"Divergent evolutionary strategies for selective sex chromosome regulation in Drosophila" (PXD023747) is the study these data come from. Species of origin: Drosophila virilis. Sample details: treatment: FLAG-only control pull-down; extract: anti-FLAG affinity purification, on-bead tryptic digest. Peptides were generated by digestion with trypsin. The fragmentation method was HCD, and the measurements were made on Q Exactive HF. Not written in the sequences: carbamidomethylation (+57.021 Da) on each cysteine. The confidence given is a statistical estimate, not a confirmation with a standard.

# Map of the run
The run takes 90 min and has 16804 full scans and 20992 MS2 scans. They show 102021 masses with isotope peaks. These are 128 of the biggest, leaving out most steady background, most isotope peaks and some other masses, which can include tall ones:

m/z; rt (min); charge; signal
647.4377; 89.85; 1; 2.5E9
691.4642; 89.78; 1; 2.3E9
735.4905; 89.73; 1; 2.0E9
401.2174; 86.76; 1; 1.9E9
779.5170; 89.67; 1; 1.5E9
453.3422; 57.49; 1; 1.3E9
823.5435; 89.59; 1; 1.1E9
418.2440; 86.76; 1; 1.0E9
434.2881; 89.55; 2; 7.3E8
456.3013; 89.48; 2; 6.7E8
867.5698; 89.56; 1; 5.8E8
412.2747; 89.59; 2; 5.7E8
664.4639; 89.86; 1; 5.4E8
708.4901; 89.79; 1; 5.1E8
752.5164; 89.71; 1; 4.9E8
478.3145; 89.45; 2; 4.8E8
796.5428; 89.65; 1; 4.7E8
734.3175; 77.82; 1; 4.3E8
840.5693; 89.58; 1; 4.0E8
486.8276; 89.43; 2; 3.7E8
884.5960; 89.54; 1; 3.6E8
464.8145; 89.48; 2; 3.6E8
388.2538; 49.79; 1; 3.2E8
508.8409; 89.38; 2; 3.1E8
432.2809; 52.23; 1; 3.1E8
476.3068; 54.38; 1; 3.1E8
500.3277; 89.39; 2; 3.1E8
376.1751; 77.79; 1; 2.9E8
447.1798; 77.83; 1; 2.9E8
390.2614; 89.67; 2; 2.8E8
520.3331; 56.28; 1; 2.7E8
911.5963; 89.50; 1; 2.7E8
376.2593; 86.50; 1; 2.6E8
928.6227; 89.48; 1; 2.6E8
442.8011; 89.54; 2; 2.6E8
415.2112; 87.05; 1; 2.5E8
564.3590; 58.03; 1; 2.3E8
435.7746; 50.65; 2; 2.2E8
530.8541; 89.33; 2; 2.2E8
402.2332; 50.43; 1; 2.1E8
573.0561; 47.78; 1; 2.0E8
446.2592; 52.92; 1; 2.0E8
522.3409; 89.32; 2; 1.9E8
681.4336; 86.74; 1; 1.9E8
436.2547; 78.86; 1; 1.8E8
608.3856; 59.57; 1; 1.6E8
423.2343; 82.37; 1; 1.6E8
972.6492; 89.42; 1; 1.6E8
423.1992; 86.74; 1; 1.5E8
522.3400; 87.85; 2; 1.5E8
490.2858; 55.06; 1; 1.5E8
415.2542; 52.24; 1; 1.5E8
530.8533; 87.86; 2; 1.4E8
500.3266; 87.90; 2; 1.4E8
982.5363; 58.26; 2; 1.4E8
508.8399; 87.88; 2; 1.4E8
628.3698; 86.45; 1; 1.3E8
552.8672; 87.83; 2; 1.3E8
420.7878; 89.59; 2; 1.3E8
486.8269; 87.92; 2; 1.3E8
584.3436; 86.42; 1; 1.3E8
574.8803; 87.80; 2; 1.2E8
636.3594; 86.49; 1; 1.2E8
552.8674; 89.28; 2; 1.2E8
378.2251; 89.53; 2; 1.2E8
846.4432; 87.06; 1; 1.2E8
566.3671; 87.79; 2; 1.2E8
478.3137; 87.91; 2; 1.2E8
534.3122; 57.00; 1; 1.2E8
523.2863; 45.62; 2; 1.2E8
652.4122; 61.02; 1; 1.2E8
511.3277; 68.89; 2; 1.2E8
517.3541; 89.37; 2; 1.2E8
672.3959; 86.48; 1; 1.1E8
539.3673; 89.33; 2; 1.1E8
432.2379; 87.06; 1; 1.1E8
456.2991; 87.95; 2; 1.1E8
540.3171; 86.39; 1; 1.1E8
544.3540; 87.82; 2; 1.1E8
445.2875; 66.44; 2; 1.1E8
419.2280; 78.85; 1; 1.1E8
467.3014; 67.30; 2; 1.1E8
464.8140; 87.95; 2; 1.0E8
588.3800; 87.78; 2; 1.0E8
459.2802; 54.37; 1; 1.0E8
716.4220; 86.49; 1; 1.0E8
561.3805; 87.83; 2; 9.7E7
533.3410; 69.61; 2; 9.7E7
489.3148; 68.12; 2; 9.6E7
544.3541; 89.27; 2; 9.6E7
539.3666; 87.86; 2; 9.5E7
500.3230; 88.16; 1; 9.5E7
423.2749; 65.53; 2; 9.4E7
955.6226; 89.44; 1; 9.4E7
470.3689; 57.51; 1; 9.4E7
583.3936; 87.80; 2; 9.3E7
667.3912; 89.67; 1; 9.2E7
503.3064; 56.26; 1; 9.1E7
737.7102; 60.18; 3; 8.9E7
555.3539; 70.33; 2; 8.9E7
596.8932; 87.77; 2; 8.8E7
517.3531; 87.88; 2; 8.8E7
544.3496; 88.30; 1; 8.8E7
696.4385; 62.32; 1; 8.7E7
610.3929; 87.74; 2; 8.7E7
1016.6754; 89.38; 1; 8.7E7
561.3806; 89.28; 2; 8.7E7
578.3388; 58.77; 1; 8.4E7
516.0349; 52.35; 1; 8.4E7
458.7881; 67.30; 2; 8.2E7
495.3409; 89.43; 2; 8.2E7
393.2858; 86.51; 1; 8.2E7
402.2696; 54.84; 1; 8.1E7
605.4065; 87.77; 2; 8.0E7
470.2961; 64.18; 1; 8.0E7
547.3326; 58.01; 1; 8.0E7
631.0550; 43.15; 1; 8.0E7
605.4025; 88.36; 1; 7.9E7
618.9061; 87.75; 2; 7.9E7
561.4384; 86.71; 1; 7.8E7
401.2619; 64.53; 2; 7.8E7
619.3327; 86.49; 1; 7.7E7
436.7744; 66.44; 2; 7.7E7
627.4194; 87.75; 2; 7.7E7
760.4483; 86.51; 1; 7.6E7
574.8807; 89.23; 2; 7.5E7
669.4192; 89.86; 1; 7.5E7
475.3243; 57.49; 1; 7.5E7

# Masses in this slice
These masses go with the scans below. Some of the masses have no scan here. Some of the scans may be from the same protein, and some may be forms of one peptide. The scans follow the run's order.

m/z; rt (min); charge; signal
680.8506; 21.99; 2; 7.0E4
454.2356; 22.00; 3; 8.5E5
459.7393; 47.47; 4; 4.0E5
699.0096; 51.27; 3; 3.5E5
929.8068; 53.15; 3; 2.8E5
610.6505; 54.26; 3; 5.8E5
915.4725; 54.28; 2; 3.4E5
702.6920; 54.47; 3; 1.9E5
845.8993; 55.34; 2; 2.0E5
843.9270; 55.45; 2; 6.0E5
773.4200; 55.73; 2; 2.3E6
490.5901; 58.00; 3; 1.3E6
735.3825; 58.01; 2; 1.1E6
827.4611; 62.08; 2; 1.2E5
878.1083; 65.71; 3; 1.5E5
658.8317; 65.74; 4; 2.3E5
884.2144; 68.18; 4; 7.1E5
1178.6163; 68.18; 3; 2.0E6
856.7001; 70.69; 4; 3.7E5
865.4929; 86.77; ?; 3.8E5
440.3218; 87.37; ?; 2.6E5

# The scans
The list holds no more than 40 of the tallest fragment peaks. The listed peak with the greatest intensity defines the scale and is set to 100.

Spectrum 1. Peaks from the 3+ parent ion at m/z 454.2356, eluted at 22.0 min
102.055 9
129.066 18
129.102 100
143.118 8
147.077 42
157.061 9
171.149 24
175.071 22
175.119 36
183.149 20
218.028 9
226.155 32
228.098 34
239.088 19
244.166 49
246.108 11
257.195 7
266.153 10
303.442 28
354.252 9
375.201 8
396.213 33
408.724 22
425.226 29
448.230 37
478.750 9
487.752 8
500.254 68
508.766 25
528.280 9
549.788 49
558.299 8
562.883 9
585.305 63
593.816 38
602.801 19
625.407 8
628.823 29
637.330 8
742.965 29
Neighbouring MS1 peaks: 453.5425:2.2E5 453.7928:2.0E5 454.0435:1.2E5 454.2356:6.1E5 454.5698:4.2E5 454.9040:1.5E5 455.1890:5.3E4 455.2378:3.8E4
Call: SSAVAERERAER, 99%
Source protein: SANT domain-containing protein (Dvir\GJ16605, A0A0Q9W733)
Assigned peaks: 175.119 = y1 | 375.201 = y3 | 266.153 = y4^2 | 408.724 = y6^2 | 508.766 = y8^2 | 558.299 = y9^2 | 593.816 = y10^2 | 396.213 = y10^3 | 637.330 = y11^2 | 425.226 = y11^3 | 175.071 = b2 | 246.108 = b3 | 500.254 = y8-17^2 | 549.788 = y9-17^2 | 585.305 = y10-17^2 | 628.823 = y11-17^2 | 157.061 = b2-18 | 228.098 = b3-18 | 147.077 = a2 | 448.230 = precursor-18^3 | 102.055 = imm. E

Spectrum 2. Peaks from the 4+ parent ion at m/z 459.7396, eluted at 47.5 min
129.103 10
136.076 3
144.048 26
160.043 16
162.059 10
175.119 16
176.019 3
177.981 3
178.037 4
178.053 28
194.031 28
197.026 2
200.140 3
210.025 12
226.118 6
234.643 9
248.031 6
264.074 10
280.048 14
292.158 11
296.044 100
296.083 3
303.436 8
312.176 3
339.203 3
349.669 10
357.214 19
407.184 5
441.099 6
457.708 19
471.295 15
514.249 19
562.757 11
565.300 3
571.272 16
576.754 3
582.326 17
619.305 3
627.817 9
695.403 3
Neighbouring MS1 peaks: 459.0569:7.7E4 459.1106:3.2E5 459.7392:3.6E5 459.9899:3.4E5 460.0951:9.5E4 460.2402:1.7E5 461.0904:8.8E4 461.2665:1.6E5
Call: KLDPQLNLTDDDRHR, 99%
Source protein: SANT domain-containing protein (Dvir\GJ16605, A0A0Q9W733)
Assigned peaks: 175.119 = y1 | 312.176 = y2 | 234.643 = y3^2 | 292.158 = y4^2 | 349.669 = y5^2 | 407.184 = y6^2 | 457.708 = y7^2 | 514.249 = y8^2 | 571.272 = y9^2 | 627.817 = y10^2 | 357.214 = b3 | 582.326 = b5 | 695.403 = b6 | 562.757 = y9-17^2 | 619.305 = y10-17^2 | 339.203 = b3-18 | 565.300 = b5-17

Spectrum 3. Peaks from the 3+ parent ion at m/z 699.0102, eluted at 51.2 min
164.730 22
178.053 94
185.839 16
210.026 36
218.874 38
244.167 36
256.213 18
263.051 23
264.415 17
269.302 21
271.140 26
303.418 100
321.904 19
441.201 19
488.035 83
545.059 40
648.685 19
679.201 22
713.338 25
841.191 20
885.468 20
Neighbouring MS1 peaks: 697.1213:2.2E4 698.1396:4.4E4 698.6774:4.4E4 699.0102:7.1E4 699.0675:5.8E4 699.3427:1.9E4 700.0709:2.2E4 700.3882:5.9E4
Call: AAQVEGLGAGNDLHSDVSEPK at M+1, 60%; anything else, 40%
Source protein: SANT domain-containing protein (Dvir\GJ16605, A0A0Q9W733), if the peptide is right
Assigned peaks: 244.167 = y2 | 713.338 = y14^2 | 271.140 = b3 | 441.201 = y8-17^2

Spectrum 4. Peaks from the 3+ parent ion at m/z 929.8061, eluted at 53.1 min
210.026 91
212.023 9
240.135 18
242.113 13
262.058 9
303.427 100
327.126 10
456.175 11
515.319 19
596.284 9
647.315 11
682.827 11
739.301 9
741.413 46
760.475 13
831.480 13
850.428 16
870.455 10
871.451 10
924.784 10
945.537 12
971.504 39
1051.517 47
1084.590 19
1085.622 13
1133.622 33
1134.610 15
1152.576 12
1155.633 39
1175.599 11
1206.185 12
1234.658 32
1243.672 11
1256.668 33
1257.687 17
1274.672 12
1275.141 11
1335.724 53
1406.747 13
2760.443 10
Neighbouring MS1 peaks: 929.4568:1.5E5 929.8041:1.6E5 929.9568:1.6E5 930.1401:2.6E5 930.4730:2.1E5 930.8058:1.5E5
Call: APAPTAGLDDAATGTAATTSTNATGDKIVK, 90%
Source protein: SANT domain-containing protein (Dvir\GJ16605, A0A0Q9W733)
Assigned peaks: 831.480 = y8 | 945.537 = y9 | 1133.622 = y11 | 1234.658 = y12 | 1335.724 = y13 | 1406.747 = y14 | 1175.599 = y25^2 | 240.135 = b3 | 1051.517 = b12 | 1152.576 = b13

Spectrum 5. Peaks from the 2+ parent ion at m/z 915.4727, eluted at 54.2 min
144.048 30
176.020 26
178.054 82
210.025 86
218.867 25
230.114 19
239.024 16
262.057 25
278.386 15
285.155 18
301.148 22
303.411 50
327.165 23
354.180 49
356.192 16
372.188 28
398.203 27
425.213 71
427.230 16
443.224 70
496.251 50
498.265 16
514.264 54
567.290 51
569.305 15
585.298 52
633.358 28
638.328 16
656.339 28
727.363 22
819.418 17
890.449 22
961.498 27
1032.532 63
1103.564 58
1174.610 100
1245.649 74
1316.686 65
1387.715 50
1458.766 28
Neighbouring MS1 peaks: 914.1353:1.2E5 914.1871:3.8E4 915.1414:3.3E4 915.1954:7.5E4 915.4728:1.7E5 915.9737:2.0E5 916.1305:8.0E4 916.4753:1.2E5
Call: SAAAAAAAAAAAAAADKSEAAK, 99%
Source protein: SANT domain-containing protein (Dvir\GJ16605, A0A0Q9W733)
Assigned peaks: 633.358 = y6 | 819.418 = y8 | 890.449 = y9 | 961.498 = y10 | 1032.532 = y11 | 1103.564 = y12 | 1174.610 = y13 | 1245.649 = y14 | 1316.686 = y15 | 1387.715 = y16 | 1458.766 = y17 | 230.114 = b3 | 301.148 = b4 | 372.188 = b5 | 443.224 = b6 | 514.264 = b7 | 585.298 = b8 | 656.339 = b9 | 727.363 = b10 | 354.180 = b5-18 | 425.213 = b6-18 | 496.251 = b7-18 | 567.290 = b8-18 | 638.328 = b9-18 | 285.155 = internal-AAAA

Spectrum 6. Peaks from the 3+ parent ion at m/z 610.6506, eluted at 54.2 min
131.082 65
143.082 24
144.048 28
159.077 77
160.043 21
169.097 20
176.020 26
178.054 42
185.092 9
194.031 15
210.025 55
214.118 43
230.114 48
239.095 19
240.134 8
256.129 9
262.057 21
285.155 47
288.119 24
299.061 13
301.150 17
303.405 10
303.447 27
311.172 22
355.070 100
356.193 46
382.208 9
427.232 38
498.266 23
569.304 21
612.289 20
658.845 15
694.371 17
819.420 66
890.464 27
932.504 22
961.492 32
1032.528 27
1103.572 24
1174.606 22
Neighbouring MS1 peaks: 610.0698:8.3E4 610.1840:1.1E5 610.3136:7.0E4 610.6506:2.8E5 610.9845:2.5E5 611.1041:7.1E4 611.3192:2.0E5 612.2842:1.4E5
The same neutral mass as scan 5, in a different charge state and at about the same time. Recurring here: that scan's b3, b4, y8, y9, y10, y11, y12 and y13.
Call: SAAAAAAAAAAAAAADKSEAAK, 99%
Source protein: SANT domain-containing protein (Dvir\GJ16605, A0A0Q9W733)
Assigned peaks: 819.420 = y8 | 890.464 = y9 | 961.492 = y10 | 1032.528 = y11 | 1103.572 = y12 | 1174.606 = y13 | 658.845 = y15^2 | 694.371 = y16^2 | 159.077 = b2 | 230.114 = b3 | 301.150 = b4 | 131.082 = a2 | 214.118 = internal-AAA | 285.155 = internal-AAAA | 288.119 = internal-SEA

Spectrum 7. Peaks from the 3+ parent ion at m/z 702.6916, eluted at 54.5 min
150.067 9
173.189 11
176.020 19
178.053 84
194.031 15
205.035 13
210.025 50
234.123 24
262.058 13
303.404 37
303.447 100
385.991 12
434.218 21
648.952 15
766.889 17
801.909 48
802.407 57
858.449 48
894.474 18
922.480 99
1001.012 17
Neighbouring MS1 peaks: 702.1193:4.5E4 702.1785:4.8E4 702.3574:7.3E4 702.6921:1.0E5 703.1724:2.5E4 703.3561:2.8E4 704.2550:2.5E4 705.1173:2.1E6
Call: NFGAIAASLDRKSPQDCVR at M+1, 60%; anything else, 40%
Source protein: SANT domain-containing protein (Dvir\GJ16605, A0A0Q9W733), if the peptide is right
Assigned peaks: 434.218 = y3 | 801.909 = y14^2 | 858.449 = y15^2 | 922.480 = y17^2 | 234.123 = a2 | 802.407 = y14^2 13C

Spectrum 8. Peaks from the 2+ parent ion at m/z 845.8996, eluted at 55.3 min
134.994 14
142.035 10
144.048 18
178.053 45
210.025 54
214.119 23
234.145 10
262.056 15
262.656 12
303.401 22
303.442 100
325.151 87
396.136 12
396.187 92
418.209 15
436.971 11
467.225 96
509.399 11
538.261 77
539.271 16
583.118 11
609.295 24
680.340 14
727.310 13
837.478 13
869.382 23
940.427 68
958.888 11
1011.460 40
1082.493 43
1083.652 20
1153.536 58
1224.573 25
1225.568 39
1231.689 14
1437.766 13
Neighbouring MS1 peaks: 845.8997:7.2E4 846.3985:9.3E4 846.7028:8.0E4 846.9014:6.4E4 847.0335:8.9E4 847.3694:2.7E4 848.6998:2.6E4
Call: [Gln->pyro-Glu]-QAAAAAAAAAAAAGHDNER, 99%
Source protein: SANT domain-containing protein (Dvir\GJ16605, A0A0Q9W733)
Assigned peaks: 418.209 = y3 | 727.310 = y6 | 869.382 = y8 | 940.427 = y9 | 1011.460 = y10 | 1082.493 = y11 | 1153.536 = y12 | 1224.573 = y13 | 325.151 = b4 | 396.187 = b5 | 467.225 = b6 | 538.261 = b7 | 609.295 = b8 | 680.340 = b9 | 214.119 = internal-AAA

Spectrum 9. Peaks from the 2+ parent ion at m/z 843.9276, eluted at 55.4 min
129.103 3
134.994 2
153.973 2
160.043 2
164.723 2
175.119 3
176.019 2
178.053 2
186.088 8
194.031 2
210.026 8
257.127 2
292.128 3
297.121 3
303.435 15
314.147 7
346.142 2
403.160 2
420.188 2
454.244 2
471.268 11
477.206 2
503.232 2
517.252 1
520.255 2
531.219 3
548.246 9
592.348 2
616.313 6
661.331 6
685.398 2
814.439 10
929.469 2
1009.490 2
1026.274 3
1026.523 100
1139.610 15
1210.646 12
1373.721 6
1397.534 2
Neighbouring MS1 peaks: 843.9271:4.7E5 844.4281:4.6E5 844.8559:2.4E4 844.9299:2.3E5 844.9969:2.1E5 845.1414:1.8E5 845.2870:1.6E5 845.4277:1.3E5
Call: GQQYAIPDETIPAGAR, 99%
Source protein: SANT domain-containing protein (Dvir\GJ16605, A0A0Q9W733)
Assigned peaks: 175.119 = y1 | 471.268 = y5 | 685.398 = y7 | 814.439 = y8 | 929.469 = y9 | 1026.523 = y10 | 1139.610 = y11 | 1210.646 = y12 | 1373.721 = y13 | 186.088 = b2 | 314.147 = b3 | 477.206 = b4 | 548.246 = b5 | 661.331 = b6 | 454.244 = y5-17 | 1009.490 = y10-17 | 297.121 = b3-17 | 531.219 = b5-17 | 520.255 = a5 | 257.127 = internal-QQ | 292.128 = internal-QY | 420.188 = internal-QQY

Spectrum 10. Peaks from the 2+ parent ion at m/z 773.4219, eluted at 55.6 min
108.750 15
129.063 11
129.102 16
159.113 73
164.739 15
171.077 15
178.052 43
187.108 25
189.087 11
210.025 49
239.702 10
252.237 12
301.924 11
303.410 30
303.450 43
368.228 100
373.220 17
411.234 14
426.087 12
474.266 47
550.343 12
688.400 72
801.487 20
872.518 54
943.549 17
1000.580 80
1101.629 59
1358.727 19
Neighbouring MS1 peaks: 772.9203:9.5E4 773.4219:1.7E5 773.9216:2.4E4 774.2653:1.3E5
Call: SVADATGAALTITPTR at M+1, 99%
Source protein: SANT domain-containing protein (Dvir\GJ16605, A0A0Q9W733)
Assigned peaks: 373.220 = y3 | 474.266 = y4 | 688.400 = y6 | 801.487 = y7 | 872.518 = y8 | 943.549 = y9 | 1000.580 = y10 | 1101.629 = y11 | 1358.727 = y14 | 187.108 = b2 | 159.113 = a2

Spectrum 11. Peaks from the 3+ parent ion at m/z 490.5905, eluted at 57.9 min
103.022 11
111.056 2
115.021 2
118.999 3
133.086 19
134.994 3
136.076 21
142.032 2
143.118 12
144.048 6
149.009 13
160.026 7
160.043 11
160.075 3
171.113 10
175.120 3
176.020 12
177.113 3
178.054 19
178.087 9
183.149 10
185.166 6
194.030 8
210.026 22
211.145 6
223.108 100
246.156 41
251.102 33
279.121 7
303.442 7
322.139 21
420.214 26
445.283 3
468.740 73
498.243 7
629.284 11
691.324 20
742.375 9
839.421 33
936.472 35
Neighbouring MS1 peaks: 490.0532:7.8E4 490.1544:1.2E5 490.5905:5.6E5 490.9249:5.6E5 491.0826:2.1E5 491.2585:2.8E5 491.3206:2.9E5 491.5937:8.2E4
Call: SYAVIPPLMHDAR, 99%
Source protein: SANT domain-containing protein (Dvir\GJ16605, A0A0Q9W733)
Assigned peaks: 175.120 = y1 | 246.156 = y2 | 498.243 = y4 | 629.284 = y5 | 742.375 = y6 | 839.421 = y7 | 420.214 = y7^2 | 936.472 = y8 | 468.740 = y8^2 | 251.102 = b2 | 322.139 = b3 | 223.108 = a2 | 143.118 = internal-AV-28 | 171.113 = internal-AV | 183.149 = internal-IP-28 | 211.145 = internal-IP | 691.324 = internal-PPLMHD | 136.076 = imm. Y

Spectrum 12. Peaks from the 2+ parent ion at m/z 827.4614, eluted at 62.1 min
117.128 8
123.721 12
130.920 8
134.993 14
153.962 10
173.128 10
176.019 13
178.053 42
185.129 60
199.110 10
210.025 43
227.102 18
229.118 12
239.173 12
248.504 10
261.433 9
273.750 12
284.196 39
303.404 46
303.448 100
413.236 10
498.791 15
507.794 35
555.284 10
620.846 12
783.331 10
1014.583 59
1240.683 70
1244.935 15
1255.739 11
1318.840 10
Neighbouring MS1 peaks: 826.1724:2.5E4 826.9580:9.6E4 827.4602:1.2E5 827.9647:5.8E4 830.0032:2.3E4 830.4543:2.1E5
Call: LAVEPEPQTLDLSIK at M+1, 80%; anything else, 20%
Source protein: SANT domain-containing protein (Dvir\GJ16605, A0A0Q9W733), if the peptide is right
Assigned peaks: 1014.583 = y9 | 507.794 = y9^2 | 1240.683 = y11 | 620.846 = y11^2 | 185.129 = b2 | 284.196 = b3 | 413.236 = b4 | 498.791 = y9-18^2 | 199.110 = internal-EP-28 | 227.102 = internal-EP | 229.118 = internal-VE

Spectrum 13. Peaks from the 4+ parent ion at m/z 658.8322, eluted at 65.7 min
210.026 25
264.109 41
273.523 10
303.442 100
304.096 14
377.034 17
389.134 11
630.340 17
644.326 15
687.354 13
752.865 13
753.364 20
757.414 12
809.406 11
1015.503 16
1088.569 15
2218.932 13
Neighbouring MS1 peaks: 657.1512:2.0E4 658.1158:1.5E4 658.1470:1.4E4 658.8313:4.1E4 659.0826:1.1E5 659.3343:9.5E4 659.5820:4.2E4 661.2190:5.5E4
Call: IKSEADLEEIMDGLQEQALEDKK, 90%
Source protein: SANT domain-containing protein (Dvir\GJ16605, A0A0Q9W733)
Assigned peaks: 1088.569 = y9 | 687.354 = y12^2 | 752.865 = y13^2 | 809.406 = y14^2 | 644.326 = b6 | 757.414 = b7 | 1015.503 = b9 | 304.096 = internal-MDG | 753.364 = y13^2 13C

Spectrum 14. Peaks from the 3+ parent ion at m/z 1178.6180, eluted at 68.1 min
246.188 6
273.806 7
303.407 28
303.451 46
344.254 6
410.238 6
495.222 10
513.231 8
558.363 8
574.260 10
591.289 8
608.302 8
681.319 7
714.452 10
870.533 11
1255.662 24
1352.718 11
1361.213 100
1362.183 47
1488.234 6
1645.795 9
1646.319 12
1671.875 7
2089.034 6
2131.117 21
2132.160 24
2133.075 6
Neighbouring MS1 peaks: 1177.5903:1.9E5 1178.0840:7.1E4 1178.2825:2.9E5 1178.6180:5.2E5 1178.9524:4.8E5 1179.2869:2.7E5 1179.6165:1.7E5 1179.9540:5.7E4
Call: SEAGPALSVPGGPPNAPSYLMYQQLHGVGVGVGVVK at M+1, 60%; anything else, 40%
Source protein: SANT domain-containing protein (Dvir\GJ16605, A0A0Q9W733), if the peptide is right
Assigned peaks: 558.363 = y6 | 714.452 = y8 | 870.533 = y10 | 2131.117 = y20 | 1255.662 = y24^2 | 1361.213 = y27^2 | 513.231 = b6 | 1488.234 = b30^2 | 1352.718 = y27-17^2 | 495.222 = b6-18 | 608.302 = b7-18

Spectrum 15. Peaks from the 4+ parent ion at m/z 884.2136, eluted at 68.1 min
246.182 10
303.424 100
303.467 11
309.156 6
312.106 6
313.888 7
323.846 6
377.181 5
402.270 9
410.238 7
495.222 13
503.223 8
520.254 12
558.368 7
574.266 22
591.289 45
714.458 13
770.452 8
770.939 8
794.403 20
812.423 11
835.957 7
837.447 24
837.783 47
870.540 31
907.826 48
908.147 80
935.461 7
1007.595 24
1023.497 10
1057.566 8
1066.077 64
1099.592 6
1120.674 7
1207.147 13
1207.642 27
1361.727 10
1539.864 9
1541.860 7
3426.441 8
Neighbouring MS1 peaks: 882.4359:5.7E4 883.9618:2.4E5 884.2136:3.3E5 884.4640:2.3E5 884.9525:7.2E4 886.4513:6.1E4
Call: SEAGPALSVPGGPPNAPSYLMYQQLHGVGVGVGVVK at M+1, 85%; anything else, 15%
Source protein: SANT domain-containing protein (Dvir\GJ16605, A0A0Q9W733)
Assigned peaks: 246.182 = y2 | 402.270 = y4 | 558.368 = y6 | 714.458 = y8 | 870.540 = y10 | 1007.595 = y11 | 1120.674 = y12 | 1539.864 = y15 | 835.957 = y16^2 | 1066.077 = y20^2 | 1207.147 = y23^2 | 837.447 = y24^3 | 907.826 = y27^3 | 812.423 = b9 | 1023.497 = b12 | 1057.566 = y20-17^2 | 495.222 = b6-18 | 794.403 = b9-18 | 309.156 = internal-PPN | 520.254 = internal-PGGPPN | 837.783 = y24^3 13C | 1207.642 = y23^2 13C

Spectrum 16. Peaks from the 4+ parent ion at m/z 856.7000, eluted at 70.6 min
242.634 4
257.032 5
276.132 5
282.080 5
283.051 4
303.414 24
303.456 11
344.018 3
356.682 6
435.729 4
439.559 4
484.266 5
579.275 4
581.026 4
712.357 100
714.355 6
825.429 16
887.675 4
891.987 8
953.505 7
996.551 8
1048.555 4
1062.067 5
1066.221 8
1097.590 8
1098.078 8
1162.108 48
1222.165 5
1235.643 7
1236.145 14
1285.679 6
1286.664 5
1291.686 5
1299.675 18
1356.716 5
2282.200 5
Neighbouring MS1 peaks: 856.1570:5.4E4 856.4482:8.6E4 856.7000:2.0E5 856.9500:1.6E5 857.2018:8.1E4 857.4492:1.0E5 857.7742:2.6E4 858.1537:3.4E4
Call: NIPTRLFELSPELRDPLMAEFQIPMHATR at M+1, 90%
Source protein: SANT domain-containing protein (Dvir\GJ16605, A0A0Q9W733)
Assigned peaks: 484.266 = y4 | 242.634 = y4^2 | 712.357 = y6 | 356.682 = y6^2 | 953.505 = y8 | 996.551 = b17^2 | 1062.067 = b18^2 | 1097.590 = b19^2 | 1162.108 = b20^2 | 1235.643 = b21^2 | 1299.675 = b22^2 | 276.132 = internal-FQ | 1236.145 = b21^2 13C

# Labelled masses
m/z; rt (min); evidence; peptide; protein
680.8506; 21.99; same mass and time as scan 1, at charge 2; SSAVAERERAER; SANT domain-containing protein (A0A0Q9W733)
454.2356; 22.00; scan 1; SSAVAERERAER; SANT domain-containing protein (A0A0Q9W733)
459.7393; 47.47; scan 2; KLDPQLNLTDDDRHR; SANT domain-containing protein (A0A0Q9W733)
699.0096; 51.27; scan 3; AAQVEGLGAGNDLHSDVSEPK at M+1 (uncertain); SANT domain-containing protein (A0A0Q9W733), if the peptide is right
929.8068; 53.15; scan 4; APAPTAGLDDAATGTAATTSTNATGDKIVK; SANT domain-containing protein (A0A0Q9W733)
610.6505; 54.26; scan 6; SAAAAAAAAAAAAAADKSEAAK; SANT domain-containing protein (A0A0Q9W733)
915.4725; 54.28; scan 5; SAAAAAAAAAAAAAADKSEAAK; SANT domain-containing protein (A0A0Q9W733)
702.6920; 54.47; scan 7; NFGAIAASLDRKSPQDCVR at M+1 (uncertain); SANT domain-containing protein (A0A0Q9W733), if the peptide is right
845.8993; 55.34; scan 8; [Gln->pyro-Glu]-QAAAAAAAAAAAAGHDNER; SANT domain-containing protein (A0A0Q9W733)
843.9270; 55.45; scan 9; GQQYAIPDETIPAGAR; SANT domain-containing protein (A0A0Q9W733)
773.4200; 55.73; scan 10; SVADATGAALTITPTR at M+1; SANT domain-containing protein (A0A0Q9W733)
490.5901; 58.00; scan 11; SYAVIPPLMHDAR; SANT domain-containing protein (A0A0Q9W733)
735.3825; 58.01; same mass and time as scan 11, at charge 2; SYAVIPPLMHDAR; SANT domain-containing protein (A0A0Q9W733)
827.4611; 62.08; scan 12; LAVEPEPQTLDLSIK at M+1 (uncertain); SANT domain-containing protein (A0A0Q9W733), if the peptide is right
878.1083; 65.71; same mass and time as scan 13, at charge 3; IKSEADLEEIMDGLQEQALEDKK; SANT domain-containing protein (A0A0Q9W733)
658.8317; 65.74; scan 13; IKSEADLEEIMDGLQEQALEDKK; SANT domain-containing protein (A0A0Q9W733)
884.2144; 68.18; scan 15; SEAGPALSVPGGPPNAPSYLMYQQLHGVGVGVGVVK at M+1; SANT domain-containing protein (A0A0Q9W733)
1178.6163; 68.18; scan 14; SEAGPALSVPGGPPNAPSYLMYQQLHGVGVGVGVVK at M+1 (uncertain); SANT domain-containing protein (A0A0Q9W733), if the peptide is right
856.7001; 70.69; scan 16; NIPTRLFELSPELRDPLMAEFQIPMHATR at M+1; SANT domain-containing protein (A0A0Q9W733)
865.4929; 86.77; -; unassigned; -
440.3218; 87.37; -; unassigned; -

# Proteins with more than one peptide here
- Scans 1, 2, 4, 5, 6, 8, 9, 10, 11, 13, 15 and 16: 11 peptides of SANT domain-containing protein (Dvir\GJ16605, A0A0Q9W733). These scans cover residues 711-733, 736-748, 876-887, 932-953, 1123-1152, 1358-1373, 1407-1435, 1447-1461, 1560-1575, 1580-1598 and 1784-1819 of its 2899 residues. Scans 3, 7, 12 and 14 may belong here too.